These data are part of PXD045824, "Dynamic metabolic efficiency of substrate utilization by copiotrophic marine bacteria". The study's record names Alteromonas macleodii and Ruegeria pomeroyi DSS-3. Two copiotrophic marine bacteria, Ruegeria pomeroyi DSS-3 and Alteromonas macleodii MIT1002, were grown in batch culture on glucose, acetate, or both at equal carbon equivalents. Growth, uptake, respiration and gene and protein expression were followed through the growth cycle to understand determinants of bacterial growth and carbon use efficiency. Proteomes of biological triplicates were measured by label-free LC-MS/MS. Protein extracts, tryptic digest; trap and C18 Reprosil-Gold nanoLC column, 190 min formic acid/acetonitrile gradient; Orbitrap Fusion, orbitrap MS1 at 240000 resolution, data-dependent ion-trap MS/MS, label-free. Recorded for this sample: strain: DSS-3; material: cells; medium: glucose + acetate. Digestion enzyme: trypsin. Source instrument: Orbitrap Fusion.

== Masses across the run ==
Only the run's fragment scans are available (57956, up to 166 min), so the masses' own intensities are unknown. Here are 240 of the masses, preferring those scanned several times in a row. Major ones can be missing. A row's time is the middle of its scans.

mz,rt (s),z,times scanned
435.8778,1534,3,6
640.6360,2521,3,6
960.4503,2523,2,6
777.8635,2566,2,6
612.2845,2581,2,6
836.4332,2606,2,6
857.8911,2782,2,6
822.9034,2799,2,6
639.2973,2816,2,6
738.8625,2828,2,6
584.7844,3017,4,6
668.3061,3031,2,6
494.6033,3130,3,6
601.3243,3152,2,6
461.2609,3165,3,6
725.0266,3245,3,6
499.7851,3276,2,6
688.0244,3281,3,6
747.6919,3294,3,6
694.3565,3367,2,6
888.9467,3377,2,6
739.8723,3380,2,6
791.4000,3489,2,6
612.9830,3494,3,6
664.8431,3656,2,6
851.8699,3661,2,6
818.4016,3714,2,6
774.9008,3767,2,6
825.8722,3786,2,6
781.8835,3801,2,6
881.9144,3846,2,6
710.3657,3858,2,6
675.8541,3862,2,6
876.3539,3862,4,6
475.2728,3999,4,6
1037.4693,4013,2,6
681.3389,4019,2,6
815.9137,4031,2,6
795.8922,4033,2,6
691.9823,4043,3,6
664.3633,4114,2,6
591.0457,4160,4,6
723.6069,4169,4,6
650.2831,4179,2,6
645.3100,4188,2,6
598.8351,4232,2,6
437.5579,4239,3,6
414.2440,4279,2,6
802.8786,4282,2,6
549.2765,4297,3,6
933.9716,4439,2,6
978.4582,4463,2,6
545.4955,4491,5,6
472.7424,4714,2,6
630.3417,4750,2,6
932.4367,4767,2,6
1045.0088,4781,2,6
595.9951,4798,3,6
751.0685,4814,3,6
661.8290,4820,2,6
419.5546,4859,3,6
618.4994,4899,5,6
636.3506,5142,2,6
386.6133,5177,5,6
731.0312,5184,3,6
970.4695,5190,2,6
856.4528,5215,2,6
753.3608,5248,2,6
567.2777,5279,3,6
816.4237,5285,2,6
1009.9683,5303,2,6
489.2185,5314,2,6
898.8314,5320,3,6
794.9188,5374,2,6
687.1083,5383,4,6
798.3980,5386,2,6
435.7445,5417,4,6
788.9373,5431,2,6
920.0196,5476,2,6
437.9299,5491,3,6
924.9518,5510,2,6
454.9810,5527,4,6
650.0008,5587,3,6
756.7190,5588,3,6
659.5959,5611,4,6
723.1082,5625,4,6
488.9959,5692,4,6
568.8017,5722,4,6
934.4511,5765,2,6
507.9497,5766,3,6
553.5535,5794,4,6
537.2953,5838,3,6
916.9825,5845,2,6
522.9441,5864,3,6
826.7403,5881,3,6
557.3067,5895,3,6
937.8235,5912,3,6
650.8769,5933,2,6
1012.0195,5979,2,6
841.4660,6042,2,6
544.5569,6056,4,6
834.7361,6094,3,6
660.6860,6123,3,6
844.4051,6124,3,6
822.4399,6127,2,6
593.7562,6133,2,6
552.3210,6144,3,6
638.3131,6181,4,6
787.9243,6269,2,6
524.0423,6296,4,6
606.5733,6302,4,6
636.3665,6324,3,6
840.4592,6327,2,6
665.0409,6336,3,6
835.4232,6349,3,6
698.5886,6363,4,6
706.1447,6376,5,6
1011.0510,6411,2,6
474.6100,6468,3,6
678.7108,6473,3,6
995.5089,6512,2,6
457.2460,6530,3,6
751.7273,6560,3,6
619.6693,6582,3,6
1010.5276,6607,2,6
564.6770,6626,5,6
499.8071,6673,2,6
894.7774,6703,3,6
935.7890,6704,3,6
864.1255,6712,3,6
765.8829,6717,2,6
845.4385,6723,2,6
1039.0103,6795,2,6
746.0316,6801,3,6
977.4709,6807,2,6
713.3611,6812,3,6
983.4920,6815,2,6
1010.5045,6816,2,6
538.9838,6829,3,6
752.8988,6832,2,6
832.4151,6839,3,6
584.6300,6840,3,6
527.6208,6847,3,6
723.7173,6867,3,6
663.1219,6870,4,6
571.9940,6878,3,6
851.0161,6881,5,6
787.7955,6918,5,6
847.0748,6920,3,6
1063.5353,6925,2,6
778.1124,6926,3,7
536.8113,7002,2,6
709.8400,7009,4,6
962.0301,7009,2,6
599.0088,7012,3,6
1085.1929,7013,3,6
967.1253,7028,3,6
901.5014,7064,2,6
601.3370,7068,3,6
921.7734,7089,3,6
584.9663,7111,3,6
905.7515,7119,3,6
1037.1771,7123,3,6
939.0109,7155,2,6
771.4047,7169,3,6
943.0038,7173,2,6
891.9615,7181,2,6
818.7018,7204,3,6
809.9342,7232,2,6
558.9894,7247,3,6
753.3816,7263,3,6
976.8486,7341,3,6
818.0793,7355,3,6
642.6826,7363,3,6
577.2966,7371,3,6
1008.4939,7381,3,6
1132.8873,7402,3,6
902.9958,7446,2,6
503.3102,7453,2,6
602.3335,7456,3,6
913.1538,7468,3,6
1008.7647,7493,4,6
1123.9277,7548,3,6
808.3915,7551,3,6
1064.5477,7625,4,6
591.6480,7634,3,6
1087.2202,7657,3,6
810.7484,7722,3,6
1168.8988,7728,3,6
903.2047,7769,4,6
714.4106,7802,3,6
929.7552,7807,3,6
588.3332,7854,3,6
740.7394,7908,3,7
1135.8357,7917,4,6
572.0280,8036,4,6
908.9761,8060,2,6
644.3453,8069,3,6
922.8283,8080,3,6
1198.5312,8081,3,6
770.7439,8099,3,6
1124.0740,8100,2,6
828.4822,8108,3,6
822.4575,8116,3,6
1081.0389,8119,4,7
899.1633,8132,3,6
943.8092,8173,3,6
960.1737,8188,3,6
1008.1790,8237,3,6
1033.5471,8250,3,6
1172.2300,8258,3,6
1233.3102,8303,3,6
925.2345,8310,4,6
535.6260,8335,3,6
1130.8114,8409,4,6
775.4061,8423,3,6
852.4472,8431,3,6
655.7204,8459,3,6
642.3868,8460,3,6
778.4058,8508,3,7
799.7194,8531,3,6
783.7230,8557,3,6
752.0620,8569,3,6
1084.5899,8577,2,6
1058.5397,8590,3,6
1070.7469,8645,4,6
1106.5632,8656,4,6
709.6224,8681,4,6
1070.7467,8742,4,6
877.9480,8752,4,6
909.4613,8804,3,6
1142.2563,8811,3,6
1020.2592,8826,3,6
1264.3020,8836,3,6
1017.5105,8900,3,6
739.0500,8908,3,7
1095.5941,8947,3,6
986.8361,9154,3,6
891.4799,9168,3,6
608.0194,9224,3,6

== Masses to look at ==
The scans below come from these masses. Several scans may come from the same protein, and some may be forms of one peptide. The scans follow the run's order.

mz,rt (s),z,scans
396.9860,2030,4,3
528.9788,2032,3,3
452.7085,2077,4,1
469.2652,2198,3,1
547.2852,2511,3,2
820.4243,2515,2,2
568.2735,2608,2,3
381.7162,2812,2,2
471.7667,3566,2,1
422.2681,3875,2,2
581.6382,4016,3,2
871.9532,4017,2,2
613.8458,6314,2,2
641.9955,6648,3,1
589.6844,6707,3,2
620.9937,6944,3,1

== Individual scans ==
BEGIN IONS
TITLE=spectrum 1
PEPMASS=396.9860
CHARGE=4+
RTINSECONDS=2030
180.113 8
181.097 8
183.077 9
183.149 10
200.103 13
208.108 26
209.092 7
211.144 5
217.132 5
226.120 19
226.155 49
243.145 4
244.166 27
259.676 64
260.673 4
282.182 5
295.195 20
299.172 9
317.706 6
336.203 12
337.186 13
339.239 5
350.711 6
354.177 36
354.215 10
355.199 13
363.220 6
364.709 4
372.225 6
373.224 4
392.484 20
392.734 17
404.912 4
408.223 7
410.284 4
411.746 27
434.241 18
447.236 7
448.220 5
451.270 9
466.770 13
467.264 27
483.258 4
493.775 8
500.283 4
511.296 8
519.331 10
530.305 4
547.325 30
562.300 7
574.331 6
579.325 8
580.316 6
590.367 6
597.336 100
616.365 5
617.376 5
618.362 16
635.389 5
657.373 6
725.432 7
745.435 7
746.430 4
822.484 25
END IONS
Ions assigned:
internal PI-CO	183.149
internal AQ	200.103
b2-H2O	208.108
b2-NH3	209.092
internal PI	211.144
b4-H2O++	217.132
b2	226.120
y2-H2O	226.155
y2	244.166
internal PIA	282.182
y5++	299.172
b3-H2O	336.203
b3-NH3	337.186
internal KPI	339.239
internal PQQ	354.177
b3	354.215
y3-NH3	355.199
y6++	363.220
y3	372.225
b7-H2O++	373.224
parent-H2O++++	392.484
parent-NH3++++	392.734
y7++	411.746
b4-NH3	434.241
b4	451.270
y8-NH3++	467.264
y4-NH3	483.258
y4	500.283
y9++	511.296
b5-NH3	547.325
internal PKPQQ	579.325
y5-NH3	580.316
y5	597.336
y11++	616.365
b6-H2O	617.376
b6-NH3	618.362
b6	635.389
y6	725.432
b7-H2O	745.435
b7-NH3	746.430
y7	822.484
Interpretation: QPKPIAQPKPQQPK (confidence 99%)
Protein: peptidoglycan glycosyltransferase (SPO3725, Q5LM39)

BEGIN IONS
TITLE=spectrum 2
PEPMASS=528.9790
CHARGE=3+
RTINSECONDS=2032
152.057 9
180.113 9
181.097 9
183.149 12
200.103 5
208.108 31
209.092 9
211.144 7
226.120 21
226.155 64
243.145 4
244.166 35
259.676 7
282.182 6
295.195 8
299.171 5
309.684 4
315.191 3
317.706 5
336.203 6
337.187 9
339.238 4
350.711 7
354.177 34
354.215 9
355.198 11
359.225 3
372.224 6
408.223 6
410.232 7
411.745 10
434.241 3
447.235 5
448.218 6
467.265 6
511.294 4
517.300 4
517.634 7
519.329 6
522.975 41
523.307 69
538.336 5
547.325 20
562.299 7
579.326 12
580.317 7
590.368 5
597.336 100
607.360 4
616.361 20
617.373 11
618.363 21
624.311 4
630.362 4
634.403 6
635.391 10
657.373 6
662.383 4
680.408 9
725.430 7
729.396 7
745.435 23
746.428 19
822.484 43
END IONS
Same neutral mass as scan 1, in a different charge state and at about the same time. The peaks in common include that scan's y3, y5, y5++, y6, y7, y7++, y9++ and y11++.
Ions assigned:
internal PI-CO	183.149
internal AQ	200.103
b2-H2O	208.108
b2-NH3	209.092
internal PI	211.144
b2	226.120
y2-H2O	226.155
y2	244.166
internal PIA	282.182
y5++	299.171
b6-NH3++	309.684
b3-H2O	336.203
b3-NH3	337.187
internal KPI	339.238
internal PQQ	354.177
b3	354.215
y3-NH3	355.198
y3	372.224
y7++	411.745
b4-NH3	434.241
y8-NH3++	467.265
y9++	511.294
parent-H2O+++	522.975
parent-NH3+++	523.307
b5-NH3	547.325
internal PKPQQ	579.326
y5	597.336
b11++	607.360
y11++	616.361
b6-H2O	617.373
b6-NH3	618.363
b6	635.391
b12-H2O++	662.383
y12++	680.408
y6	725.430
b7-H2O	745.435
y7	822.484
Interpretation: QPKPIAQPKPQQPK (confidence 99%)
Protein: peptidoglycan glycosyltransferase (SPO3725, Q5LM39)

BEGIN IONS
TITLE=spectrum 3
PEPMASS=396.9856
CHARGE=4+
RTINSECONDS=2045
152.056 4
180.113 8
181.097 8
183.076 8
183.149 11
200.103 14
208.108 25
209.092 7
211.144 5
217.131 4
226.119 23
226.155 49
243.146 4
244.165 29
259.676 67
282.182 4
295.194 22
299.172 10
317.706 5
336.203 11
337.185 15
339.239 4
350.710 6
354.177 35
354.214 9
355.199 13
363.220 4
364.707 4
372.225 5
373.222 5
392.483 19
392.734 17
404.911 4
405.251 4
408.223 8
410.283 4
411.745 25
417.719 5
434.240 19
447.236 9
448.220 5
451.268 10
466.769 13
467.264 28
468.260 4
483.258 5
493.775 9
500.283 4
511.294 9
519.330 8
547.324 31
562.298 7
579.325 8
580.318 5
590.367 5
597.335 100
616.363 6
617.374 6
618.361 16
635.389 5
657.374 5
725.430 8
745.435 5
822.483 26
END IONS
The same precursor as scan 1 and at about the same time. The peaks in common include scan 1's y5, y5++, y6, y6++, y7, y7++, y9++ and y11++.
Ions assigned:
internal PI-CO	183.149
internal AQ	200.103
b2-H2O	208.108
b2-NH3	209.092
internal PI	211.144
b4-H2O++	217.131
b2	226.119
y2-H2O	226.155
y2	244.165
internal PIA	282.182
y5++	299.172
b3-H2O	336.203
b3-NH3	337.185
internal KPI	339.239
internal PQQ	354.177
b3	354.214
y3-NH3	355.199
y6++	363.220
y3	372.225
b7-H2O++	373.222
parent-H2O++++	392.483
parent-NH3++++	392.734
y7++	411.745
b4-NH3	434.240
b4	451.268
y8-NH3++	467.264
y4-NH3	483.258
y4	500.283
y9++	511.294
b5-NH3	547.324
internal PKPQQ	579.325
y5	597.335
y11++	616.363
b6-H2O	617.374
b6-NH3	618.361
b6	635.389
y6	725.430
b7-H2O	745.435
y7	822.483
Interpretation: QPKPIAQPKPQQPK (confidence 99%)
Protein: peptidoglycan glycosyltransferase (SPO3725, Q5LM39)

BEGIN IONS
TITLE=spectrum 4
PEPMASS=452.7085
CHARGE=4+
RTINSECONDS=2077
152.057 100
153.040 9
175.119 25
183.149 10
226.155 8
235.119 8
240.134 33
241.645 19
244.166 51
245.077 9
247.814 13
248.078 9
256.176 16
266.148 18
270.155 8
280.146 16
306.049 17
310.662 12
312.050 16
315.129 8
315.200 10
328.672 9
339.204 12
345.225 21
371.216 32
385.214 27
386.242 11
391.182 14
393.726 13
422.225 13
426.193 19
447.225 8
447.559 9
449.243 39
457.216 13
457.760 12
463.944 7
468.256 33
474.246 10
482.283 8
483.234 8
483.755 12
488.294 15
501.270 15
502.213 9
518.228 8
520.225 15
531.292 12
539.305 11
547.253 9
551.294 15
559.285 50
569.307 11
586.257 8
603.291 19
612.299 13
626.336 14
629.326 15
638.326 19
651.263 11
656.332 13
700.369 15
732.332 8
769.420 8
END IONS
Ions assigned: no ion series assigned
Interpretation: unidentified
Seems to contain ions of: RVPDTSAQDAAPK (3+, m/z 452.57): y2 244.166, b2 256.176, y3 315.200, y4 386.242, b4 468.256, y5 501.270, b5 569.307, y6 629.326, b6 656.332

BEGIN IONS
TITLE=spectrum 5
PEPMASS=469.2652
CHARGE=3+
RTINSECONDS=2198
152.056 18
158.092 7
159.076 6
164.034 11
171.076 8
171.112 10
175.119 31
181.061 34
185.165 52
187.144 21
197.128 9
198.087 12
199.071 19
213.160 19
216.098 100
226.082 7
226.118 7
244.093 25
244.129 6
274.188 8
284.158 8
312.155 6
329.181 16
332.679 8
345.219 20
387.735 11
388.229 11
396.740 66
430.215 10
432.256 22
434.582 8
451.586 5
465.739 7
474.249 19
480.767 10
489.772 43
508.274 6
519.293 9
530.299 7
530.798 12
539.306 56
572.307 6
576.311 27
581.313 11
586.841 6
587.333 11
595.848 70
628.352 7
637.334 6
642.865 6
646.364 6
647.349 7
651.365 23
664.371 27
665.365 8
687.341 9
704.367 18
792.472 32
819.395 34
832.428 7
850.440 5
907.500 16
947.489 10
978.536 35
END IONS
Ions assigned:
internal VA	171.112
internal LV-CO	185.165
b2-H2O	198.087
b2-NH3	199.071
internal LV	213.160
b2	216.098
internal DK	244.129
b3-NH3	312.155
b3	329.181
y6-H2O++	387.735
y6-NH3++	388.229
y6++	396.740
y8-H2O++	480.767
y8++	489.772
y4	508.274
y9-H2O++	530.299
y9-NH3++	530.798
y9++	539.306
y10-H2O++	586.841
y10-NH3++	587.333
y10++	595.848
y5-H2O	646.364
y5-NH3	647.349
y11-NH3++	651.365
y5	664.371
y6	792.472
y7	907.500
y8	978.536
Interpretation: SQLVADKRYPTK (confidence 99%)
Protein: peptidoglycan glycosyltransferase (SPO3725, Q5LM39)

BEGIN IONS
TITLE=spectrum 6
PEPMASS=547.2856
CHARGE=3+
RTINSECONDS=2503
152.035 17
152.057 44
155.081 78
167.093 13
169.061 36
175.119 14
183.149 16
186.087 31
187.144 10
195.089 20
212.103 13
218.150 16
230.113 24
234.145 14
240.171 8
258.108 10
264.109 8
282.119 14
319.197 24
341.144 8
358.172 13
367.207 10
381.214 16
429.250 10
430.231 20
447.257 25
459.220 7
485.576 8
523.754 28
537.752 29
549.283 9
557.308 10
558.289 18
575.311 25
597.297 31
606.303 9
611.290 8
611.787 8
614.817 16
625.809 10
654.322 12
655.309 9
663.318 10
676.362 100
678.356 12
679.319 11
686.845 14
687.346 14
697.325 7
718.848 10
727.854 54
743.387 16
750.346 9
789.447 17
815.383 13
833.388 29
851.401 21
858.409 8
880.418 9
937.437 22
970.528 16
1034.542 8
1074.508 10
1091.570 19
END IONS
Ions assigned:
b2	155.081
internal GH-CO	167.093
internal GH	195.089
internal TQ-H2O	212.103
y2	218.150
internal TQ	230.113
a3	240.171
internal SGH-H2O	264.109
internal SGH	282.119
y3	319.197
internal TQQ	358.172
y4-H2O	429.250
y4-NH3	430.231
y4	447.257
internal TQQT	459.220
b6	549.283
y5-H2O	557.308
y5-NH3	558.289
y5	575.311
b13++	597.297
b7	606.303
y12++	614.817
b8	663.318
y6	676.362
y14++	686.845
y14++ isotope	687.346
y15++	743.387
b9	750.346
y7	789.447
b10-H2O	833.388
b10	851.401
y10	1034.542
y11	1091.570
Interpretation: GPLSGHGGSTITQQTAK (confidence 99%)
Protein: peptidoglycan glycosyltransferase (SPO3725, Q5LM39)

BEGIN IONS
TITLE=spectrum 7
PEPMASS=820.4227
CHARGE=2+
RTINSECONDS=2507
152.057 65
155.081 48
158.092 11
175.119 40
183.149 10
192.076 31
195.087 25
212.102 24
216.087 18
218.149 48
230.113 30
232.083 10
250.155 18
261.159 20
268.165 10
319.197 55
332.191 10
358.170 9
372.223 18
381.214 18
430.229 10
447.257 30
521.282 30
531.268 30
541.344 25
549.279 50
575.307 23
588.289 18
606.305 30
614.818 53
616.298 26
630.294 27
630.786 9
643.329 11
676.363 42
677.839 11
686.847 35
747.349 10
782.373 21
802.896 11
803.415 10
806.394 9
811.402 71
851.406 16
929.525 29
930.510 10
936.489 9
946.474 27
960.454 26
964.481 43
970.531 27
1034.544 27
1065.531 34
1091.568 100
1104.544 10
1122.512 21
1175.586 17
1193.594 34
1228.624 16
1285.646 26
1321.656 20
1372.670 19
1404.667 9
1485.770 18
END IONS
The same neutral mass as scan 6, in a different charge state and at about the same time. Recurring here: scan 6's y3, y4, y5, y6, y10, y11, y12++ and y14++.
Ions assigned:
b2	155.081
internal GH	195.087
internal TQ-H2O	212.102
y2	218.149
internal TQ	230.113
b3-H2O	250.155
b3	268.165
y3	319.197
internal TQQ	358.170
y4-NH3	430.229
y4	447.257
a6	521.282
b6-H2O	531.268
b6	549.279
y5	575.307
b7-H2O	588.289
b7	606.305
y12++	614.818
y13++	643.329
y6	676.363
y14-H2O++	677.839
y14++	686.847
b10	851.406
a11	936.489
b11-H2O	946.474
b11	964.481
y10	1034.544
b12	1065.531
y11	1091.568
b13-H2O	1175.586
b13	1193.594
y12	1228.624
y13	1285.646
b14	1321.656
y14	1372.670
b15-H2O	1404.667
y15	1485.770
Interpretation: GPLSGHGGSTITQQTAK (confidence 99%)
Protein: peptidoglycan glycosyltransferase (SPO3725, Q5LM39)

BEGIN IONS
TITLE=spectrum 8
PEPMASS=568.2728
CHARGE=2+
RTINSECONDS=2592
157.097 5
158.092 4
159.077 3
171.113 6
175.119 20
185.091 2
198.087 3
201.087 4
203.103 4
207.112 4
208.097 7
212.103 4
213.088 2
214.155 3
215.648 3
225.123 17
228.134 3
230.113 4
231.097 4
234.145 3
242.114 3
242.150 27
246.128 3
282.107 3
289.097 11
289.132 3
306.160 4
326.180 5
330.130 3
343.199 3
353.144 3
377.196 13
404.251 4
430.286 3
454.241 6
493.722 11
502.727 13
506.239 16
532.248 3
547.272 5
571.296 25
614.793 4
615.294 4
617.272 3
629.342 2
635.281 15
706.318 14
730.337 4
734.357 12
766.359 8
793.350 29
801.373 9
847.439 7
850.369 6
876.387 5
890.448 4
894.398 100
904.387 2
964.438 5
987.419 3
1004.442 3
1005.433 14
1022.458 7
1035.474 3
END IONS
Ions assigned:
y1-NH3	158.092
internal SA	159.077
y1	175.119
internal AE	201.087
internal QT-H2O	212.103
a2	214.155
b2-NH3	225.123
internal QT	230.113
b2	242.150
y2-NH3	289.132
y2	306.160
internal AEE	330.130
b3	343.199
y3	377.196
y9-H2O++	502.727
y4	506.239
y5-H2O	617.272
y5	635.281
y6	706.318
y7	793.350
y8-H2O	876.387
y8	894.398
y9-H2O	1004.442
y9-NH3	1005.433
y9	1022.458
Interpretation: IQTSAEEAMR (confidence 99%)
Protein: peptidoglycan glycosyltransferase (SPO3725, Q5LM39)
Likely co-fragmented peptide: AGC(cam)LYPNNAR (2+, m/z 568.27): b3 289.097, y5 571.296, y6 734.357, y7 847.439

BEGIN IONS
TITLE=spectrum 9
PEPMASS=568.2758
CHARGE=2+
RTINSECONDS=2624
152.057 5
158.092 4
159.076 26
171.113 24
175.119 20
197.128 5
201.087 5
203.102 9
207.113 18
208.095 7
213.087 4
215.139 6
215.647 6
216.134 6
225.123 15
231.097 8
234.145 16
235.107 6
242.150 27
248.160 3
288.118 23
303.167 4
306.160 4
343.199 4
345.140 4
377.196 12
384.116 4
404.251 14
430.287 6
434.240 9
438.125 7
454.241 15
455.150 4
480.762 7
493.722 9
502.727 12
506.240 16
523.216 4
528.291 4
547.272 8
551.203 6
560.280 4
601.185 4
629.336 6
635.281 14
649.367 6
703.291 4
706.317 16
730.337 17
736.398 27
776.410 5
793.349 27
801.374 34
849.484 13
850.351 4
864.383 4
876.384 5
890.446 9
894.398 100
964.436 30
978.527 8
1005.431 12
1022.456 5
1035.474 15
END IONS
Same precursor as scan 8. Shared peaks include that scan's y2, y3, y4, y5, y6, y7, y8 and y9.
Ions assigned:
y1-NH3	158.092
y1	175.119
b2-NH3	225.123
b2	242.150
internal SAE	288.118
y2	306.160
b3	343.199
y3	377.196
y9-H2O++	502.727
y4	506.240
y5	635.281
y6	706.317
y7	793.349
y8-H2O	876.384
y8	894.398
y9-NH3	1005.431
y9	1022.456
Interpretation: IQTSAEEAMR (confidence 99%)
Protein: peptidoglycan glycosyltransferase (SPO3725, Q5LM39)

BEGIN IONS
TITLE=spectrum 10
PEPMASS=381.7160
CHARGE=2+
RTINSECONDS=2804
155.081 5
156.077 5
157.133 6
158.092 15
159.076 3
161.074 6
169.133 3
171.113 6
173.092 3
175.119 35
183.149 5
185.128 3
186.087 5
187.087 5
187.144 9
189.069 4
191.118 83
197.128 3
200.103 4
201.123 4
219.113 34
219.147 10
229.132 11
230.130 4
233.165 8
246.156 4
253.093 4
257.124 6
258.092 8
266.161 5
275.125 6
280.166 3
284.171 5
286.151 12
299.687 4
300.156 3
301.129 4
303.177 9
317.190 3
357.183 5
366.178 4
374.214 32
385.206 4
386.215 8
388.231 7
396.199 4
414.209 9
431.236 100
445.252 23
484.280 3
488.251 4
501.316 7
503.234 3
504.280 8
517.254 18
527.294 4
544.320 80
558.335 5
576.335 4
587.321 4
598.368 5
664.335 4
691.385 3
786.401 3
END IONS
Ions assigned:
y1-NH3	158.092
internal LG	171.113
y1	175.119
internal GAG	186.087
a2	191.118
internal AGA	200.103
b2	219.113
y2-NH3	229.132
y2	246.156
internal GAGA	257.124
y3-NH3	286.151
y3	303.177
y4	374.214
y5-NH3	414.209
y5	431.236
y6-NH3	527.294
y6	544.320
y7	691.385
Interpretation: AFLGAGAR (confidence 99%)
Protein: peptidoglycan glycosyltransferase (SPO3725, Q5LM39)
Likely co-fragmented peptide: MKEVVIAGAAR (3+, m/z 382.22): y5 445.252, b4 488.251, y6 558.335, b5 587.321

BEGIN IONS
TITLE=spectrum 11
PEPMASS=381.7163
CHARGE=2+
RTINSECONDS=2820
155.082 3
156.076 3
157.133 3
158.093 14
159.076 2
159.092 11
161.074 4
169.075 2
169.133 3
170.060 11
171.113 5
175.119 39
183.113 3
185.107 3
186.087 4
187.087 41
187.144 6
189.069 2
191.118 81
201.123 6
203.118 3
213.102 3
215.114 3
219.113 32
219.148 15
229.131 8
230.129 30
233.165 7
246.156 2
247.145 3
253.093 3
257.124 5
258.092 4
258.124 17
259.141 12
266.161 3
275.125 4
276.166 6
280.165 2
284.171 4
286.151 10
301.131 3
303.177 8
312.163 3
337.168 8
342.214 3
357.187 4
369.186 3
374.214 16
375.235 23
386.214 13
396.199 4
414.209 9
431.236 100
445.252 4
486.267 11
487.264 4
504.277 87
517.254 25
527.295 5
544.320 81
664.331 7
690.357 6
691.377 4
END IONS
Same precursor as scan 10 and at about the same time. Recurring here: that scan's b2, y1, y2, y3, y4, y5 and y6.
Ions assigned:
y1-NH3	158.093
internal LG	171.113
y1	175.119
internal GAG	186.087
a2	191.118
b2	219.113
y2-NH3	229.131
y2	246.156
internal GAGA	257.124
y3-NH3	286.151
y3	303.177
y4-NH3	357.187
y4	374.214
y5-NH3	414.209
y5	431.236
y6-NH3	527.295
y6	544.320
Interpretation: AFLGAGAR (confidence 99%)
Protein: peptidoglycan glycosyltransferase (SPO3725, Q5LM39)

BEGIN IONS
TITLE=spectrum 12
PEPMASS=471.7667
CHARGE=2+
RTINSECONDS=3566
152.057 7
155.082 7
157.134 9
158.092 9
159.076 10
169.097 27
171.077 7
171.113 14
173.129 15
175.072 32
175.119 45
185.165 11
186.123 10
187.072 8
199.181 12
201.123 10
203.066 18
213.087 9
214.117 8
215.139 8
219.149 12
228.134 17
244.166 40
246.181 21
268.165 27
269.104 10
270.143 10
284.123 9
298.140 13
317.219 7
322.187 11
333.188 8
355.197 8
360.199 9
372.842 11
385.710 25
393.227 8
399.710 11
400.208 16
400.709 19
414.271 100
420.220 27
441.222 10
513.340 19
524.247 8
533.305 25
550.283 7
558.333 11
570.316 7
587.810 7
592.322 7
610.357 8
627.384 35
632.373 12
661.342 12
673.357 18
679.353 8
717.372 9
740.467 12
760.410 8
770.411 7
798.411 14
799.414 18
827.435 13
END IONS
Ions assigned:
a2	175.072
b2	203.066
y2	246.181
internal VPA	268.165
b3-H2O	298.140
y3	317.219
y4	414.271
y5	513.340
y6-NH3	610.357
y6	627.384
y7	740.467
Interpretation: DSLNVPAVK (confidence 99%)
Protein: peptidoglycan glycosyltransferase (SPO3725, Q5LM39)

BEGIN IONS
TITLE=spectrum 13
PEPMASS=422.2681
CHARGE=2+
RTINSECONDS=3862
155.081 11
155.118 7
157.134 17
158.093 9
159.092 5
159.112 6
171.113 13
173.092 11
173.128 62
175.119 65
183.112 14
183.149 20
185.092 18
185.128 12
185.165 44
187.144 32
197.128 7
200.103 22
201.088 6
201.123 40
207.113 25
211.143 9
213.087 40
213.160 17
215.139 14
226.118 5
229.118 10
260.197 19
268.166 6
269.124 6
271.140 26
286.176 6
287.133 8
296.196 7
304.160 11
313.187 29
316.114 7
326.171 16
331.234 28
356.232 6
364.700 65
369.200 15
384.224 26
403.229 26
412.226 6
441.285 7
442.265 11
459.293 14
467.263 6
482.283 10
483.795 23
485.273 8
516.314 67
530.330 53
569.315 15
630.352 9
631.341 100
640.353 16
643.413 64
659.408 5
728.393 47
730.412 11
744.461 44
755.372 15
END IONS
Ions assigned:
a2	173.128
b2-H2O	183.112
b2	201.123
y2	260.197
internal TLA-H2O	268.166
internal AQA	271.140
internal TLA	286.176
b3-H2O	296.196
internal LAQ	313.187
y3	331.234
internal LAQA	384.224
y4-H2O	441.285
y4-NH3	442.265
y4	459.293
y5	530.330
y6	643.413
y7	744.461
Interpretation: VTLAQALK (confidence 99%)
Protein: peptidoglycan glycosyltransferase (SPO3725, Q5LM39)
Likely co-fragmented peptide: LPDLVER (2+, m/z 421.24): y1 175.119, b2 211.143, y2 304.160, b3 326.171, y3 403.229, y4 516.314, y5 631.341, y6 728.393

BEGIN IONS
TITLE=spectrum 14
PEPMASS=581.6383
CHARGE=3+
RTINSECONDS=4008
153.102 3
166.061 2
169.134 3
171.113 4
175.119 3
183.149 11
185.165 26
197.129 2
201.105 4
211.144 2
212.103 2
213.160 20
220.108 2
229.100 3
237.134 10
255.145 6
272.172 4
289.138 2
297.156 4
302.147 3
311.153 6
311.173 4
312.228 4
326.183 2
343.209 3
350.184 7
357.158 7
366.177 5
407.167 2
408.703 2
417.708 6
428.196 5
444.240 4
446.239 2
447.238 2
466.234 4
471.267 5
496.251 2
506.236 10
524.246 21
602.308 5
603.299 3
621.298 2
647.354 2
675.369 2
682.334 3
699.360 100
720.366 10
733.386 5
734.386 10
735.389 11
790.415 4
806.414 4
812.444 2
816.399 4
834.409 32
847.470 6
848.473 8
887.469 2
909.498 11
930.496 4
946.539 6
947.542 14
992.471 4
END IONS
Ions assigned:
internal PV-CO	169.134
y1	175.119
internal PL-CO	183.149
internal PV	197.129
internal PM-CO	201.105
internal PL	211.144
b4++	212.103
internal PM	229.100
b2	237.134
y2-NH3	255.145
y2	272.172
internal QAP	297.156
b6-H2O++	302.147
b6++	311.153
internal PVN	311.173
y3-NH3	326.183
y3	343.209
y6++	350.184
internal PMQ	357.158
b3	366.177
b8-H2O++	408.703
b8++	417.708
internal PMQA	428.196
b9++	466.234
y4	471.267
a5	496.251
b5-H2O	506.236
b5	524.246
y5	602.308
b6	621.298
y6-NH3	682.334
y6	699.360
b7	720.366
a8	806.414
y7	812.444
b8-H2O	816.399
b8	834.409
y8	909.498
Interpretation: VHEGTPVNPLPMQAPR (confidence 99%)
Protein: peptidoglycan glycosyltransferase (SPO3725, Q5LM39)

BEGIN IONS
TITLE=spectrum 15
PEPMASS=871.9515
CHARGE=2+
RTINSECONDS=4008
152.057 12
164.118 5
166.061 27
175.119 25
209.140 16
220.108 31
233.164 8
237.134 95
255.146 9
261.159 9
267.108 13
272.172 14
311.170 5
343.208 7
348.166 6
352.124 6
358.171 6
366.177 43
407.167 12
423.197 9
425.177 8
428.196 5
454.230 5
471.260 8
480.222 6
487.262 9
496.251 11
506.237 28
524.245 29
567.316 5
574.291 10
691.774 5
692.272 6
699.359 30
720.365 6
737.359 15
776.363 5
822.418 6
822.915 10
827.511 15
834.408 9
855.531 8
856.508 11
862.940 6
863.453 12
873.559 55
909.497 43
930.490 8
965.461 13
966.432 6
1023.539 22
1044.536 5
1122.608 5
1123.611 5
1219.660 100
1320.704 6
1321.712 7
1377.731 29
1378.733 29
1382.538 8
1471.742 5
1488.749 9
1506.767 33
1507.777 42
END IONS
The same neutral mass as scan 14, at another charge and at about the same time. The peaks in common include that scan's b5, b7, b8, y1, y2, y3, y6 and y8.
Ions assigned:
y1	175.119
a2	209.140
b2	237.134
y2-NH3	255.146
internal HE	267.108
y2	272.172
internal PVN	311.170
y3	343.208
b3-H2O	348.166
b3	366.177
b4	423.197
internal HEGT	425.177
internal PMQA	428.196
a5	496.251
b5-H2O	506.237
b5	524.245
y6	699.359
b7	720.365
y15++	822.418
y15++ isotope	822.915
b8	834.408
parent-H2O++	862.940
y8	909.497
y9	1023.539
b10	1044.536
y10	1122.608
y10 isotope	1123.611
y11	1219.660
y12	1320.704
y12 isotope	1321.712
y13	1377.731
y13 isotope	1378.733
b14	1471.742
y14-H2O	1488.749
y14	1506.767
y14 isotope	1507.777
Interpretation: VHEGTPVNPLPMQAPR (confidence 99%)
Protein: peptidoglycan glycosyltransferase (SPO3725, Q5LM39)

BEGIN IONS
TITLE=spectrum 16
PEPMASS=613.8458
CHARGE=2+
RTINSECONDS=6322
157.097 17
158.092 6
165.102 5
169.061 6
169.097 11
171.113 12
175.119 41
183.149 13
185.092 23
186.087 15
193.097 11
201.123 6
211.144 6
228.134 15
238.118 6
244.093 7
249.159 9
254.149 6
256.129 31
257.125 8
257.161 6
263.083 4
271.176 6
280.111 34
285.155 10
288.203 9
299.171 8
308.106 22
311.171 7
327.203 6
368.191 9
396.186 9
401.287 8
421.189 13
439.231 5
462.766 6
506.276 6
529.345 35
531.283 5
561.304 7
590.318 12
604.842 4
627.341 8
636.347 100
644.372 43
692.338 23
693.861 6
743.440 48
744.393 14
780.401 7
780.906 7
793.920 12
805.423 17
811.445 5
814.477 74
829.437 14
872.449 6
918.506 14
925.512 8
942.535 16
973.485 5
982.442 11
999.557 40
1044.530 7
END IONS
Ions assigned:
y1-NH3	158.092
y1	175.119
b3	228.134
internal GQA	257.125
a4	257.161
y2-NH3	271.176
b4	285.155
y2	288.203
internal LGQ	299.171
b5-NH3	396.186
y3	401.287
y8-H2O++	462.766
y4	529.345
parent-H2O++	604.842
y5-NH3	627.341
y5	644.372
y6	743.440
y7	814.477
y8-NH3	925.512
y8	942.535
y9	999.557
Interpretation: GGLGQAVDQLLR (confidence 99%)
Protein: peptidoglycan glycosyltransferase (SPO3725, Q5LM39)

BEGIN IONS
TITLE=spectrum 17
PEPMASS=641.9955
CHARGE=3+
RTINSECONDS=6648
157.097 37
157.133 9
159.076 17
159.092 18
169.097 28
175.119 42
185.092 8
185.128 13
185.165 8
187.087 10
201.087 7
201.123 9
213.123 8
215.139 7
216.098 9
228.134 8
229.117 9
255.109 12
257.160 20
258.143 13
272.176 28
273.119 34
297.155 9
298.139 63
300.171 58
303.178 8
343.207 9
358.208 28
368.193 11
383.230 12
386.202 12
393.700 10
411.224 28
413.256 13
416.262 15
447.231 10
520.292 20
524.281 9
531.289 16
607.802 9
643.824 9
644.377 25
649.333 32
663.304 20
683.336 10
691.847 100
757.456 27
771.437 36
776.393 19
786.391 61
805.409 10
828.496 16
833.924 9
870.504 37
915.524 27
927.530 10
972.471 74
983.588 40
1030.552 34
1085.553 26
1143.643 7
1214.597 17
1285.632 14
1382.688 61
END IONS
Ions assigned:
b2	157.097
internal TG	159.076
W immonium	159.092
internal PA	169.097
y1	175.119
internal AE	201.087
internal VT	201.123
internal TGG	216.098
internal GGL	228.134
b3	258.143
internal IW-CO	272.176
internal TGGG	273.119
b4-H2O	297.155
internal PAE	298.139
internal IW	300.171
y6++	393.700
internal LPAE	411.224
y4	520.292
b7-H2O	524.281
y9++	607.802
y5	649.333
y11-NH3++	683.336
y11++	691.847
y6	786.391
y14++	805.409
y15++	833.924
y7	972.471
y8	1085.553
y9	1214.597
y10	1285.632
y11	1382.688
Interpretation: GVTGGGLPAEIWHETMIR (confidence 99%)
Protein: peptidoglycan glycosyltransferase (SPO3725, Q5LM39)

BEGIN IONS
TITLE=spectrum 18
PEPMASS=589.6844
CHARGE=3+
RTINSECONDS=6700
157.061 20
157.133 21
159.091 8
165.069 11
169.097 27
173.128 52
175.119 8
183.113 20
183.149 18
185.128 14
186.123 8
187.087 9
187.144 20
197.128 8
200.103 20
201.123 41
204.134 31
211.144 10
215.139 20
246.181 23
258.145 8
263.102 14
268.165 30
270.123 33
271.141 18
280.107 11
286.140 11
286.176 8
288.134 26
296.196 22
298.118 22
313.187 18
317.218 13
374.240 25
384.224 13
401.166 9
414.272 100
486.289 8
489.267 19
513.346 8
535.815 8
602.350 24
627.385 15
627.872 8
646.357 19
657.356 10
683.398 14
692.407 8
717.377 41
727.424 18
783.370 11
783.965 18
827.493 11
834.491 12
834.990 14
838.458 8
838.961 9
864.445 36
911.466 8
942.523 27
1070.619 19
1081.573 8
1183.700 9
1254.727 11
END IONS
Against scan 12, the neutral mass is about 824.51 Da heavier. Recurring here: scan 12's y2, y3, y4, y5 and y6.
Ions assigned:
a2	173.128
b2-H2O	183.113
b2	201.123
y2	246.181
internal VPA	268.165
internal AQA	271.141
internal TLA	286.176
b3-H2O	296.196
internal LAQ	313.187
y3	317.218
internal LAQA	384.224
y4	414.272
y5	513.346
y10++	535.815
y6	627.385
y12++	627.872
y13-NH3++	683.398
y14++	727.424
y15++	783.965
y8	827.493
y16++	834.491
y16++ isotope	834.990
y9	942.523
y10	1070.619
y11	1183.700
Interpretation: VTLAQALKDSLNVPAVK (confidence 99%)
Protein: peptidoglycan glycosyltransferase (SPO3725, Q5LM39)
Likely co-fragmented peptide: EWFDLDGIGK (2+, m/z 590.29): y2 204.134, y4 374.240, y5 489.267, y6 602.350, y7 717.377, y8 864.445

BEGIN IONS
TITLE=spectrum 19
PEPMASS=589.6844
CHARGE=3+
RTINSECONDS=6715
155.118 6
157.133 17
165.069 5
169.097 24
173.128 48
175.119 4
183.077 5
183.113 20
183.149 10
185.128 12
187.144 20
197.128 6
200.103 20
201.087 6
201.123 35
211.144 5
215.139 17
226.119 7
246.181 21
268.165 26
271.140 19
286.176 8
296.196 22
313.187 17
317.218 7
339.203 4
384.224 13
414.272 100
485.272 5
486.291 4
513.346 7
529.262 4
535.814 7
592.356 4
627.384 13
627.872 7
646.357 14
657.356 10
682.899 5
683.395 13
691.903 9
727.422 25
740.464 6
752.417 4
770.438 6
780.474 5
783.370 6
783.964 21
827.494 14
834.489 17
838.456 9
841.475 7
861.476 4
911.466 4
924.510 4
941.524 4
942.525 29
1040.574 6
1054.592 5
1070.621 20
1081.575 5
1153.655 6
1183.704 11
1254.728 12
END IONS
The same precursor as scan 18 and at about the same time. Shared peaks include that scan's y9, y10, y10++, y11, y12++, y14++, y15++ and y16++.
Ions assigned:
internal LA-CO	157.133
internal PA	169.097
a2	173.128
b2-H2O	183.113
internal LA	185.128
internal TL-CO	187.144
internal VP	197.128
internal AQ	200.103
b2	201.123
internal TL	215.139
y2	246.181
internal VPA	268.165
internal AQA	271.140
internal TLA	286.176
b3-H2O	296.196
internal LAQ	313.187
y3	317.218
internal LAQA	384.224
y4	414.272
y10++	535.814
y11++	592.356
y6	627.384
y12++	627.872
y13-H2O++	682.899
y13-NH3++	683.395
y13++	691.903
y14++	727.422
y7	740.464
y15++	783.964
y8	827.494
y16++	834.489
y9-H2O	924.510
y9	942.525
y10	1070.621
y11	1183.704
Interpretation: VTLAQALKDSLNVPAVK (confidence 99%)
Protein: peptidoglycan glycosyltransferase (SPO3725, Q5LM39)

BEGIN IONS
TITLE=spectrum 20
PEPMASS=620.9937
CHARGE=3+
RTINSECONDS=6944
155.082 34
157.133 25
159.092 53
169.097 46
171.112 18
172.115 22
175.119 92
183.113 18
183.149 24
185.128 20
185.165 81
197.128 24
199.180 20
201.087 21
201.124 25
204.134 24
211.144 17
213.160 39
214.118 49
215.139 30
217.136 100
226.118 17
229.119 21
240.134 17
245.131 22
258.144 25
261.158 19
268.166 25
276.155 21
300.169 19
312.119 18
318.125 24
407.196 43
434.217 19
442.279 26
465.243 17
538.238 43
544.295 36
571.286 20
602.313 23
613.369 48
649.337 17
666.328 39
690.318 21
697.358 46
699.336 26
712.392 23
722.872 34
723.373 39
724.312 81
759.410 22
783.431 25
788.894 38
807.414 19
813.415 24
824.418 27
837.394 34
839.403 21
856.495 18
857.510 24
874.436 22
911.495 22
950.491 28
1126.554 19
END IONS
Ions assigned:
W immonium	159.092
a2	185.165
b2	213.160
internal AAA	214.118
y2-H2O	258.144
y2	276.155
y3	407.196
y4	538.238
internal LIWM	544.295
b7	712.392
y5	724.312
b8	783.431
y6	837.394
b9	911.495
y7	950.491
Interpretation: VINKDAAAQLIWMMEK (confidence 99%)
Protein: peptidoglycan glycosyltransferase (SPO3725, Q5LM39)

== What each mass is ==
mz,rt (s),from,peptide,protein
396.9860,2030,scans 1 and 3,QPKPIAQPKPQQPK,peptidoglycan glycosyltransferase (Q5LM39)
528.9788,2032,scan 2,QPKPIAQPKPQQPK,peptidoglycan glycosyltransferase (Q5LM39)
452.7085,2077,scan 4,unknown,-
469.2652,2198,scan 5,SQLVADKRYPTK,peptidoglycan glycosyltransferase (Q5LM39)
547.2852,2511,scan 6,GPLSGHGGSTITQQTAK,peptidoglycan glycosyltransferase (Q5LM39)
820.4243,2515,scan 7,GPLSGHGGSTITQQTAK,peptidoglycan glycosyltransferase (Q5LM39)
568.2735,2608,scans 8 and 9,IQTSAEEAMR,peptidoglycan glycosyltransferase (Q5LM39)
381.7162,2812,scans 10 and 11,AFLGAGAR,peptidoglycan glycosyltransferase (Q5LM39)
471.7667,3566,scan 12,DSLNVPAVK,peptidoglycan glycosyltransferase (Q5LM39)
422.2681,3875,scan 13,VTLAQALK,peptidoglycan glycosyltransferase (Q5LM39)
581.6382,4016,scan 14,VHEGTPVNPLPMQAPR,peptidoglycan glycosyltransferase (Q5LM39)
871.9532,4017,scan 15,VHEGTPVNPLPMQAPR,peptidoglycan glycosyltransferase (Q5LM39)
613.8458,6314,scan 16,GGLGQAVDQLLR,peptidoglycan glycosyltransferase (Q5LM39)
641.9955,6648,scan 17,GVTGGGLPAEIWHETMIR,peptidoglycan glycosyltransferase (Q5LM39)
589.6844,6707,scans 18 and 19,VTLAQALKDSLNVPAVK,peptidoglycan glycosyltransferase (Q5LM39)
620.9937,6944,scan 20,VINKDAAAQLIWMMEK,peptidoglycan glycosyltransferase (Q5LM39)

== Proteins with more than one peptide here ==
- Scans 1, 2, 3, 5, 6, 7, 8, 9, 10, 11, 12, 13, 14, 15, 16, 17, 18, 19 and 20: 12 peptides of peptidoglycan glycosyltransferase (SPO3725, Q5LM39). These scans cover residues 83-94, 245-261, 319-326, 444-453, 555-571, 654-669 and 724-783 of its 788 residues.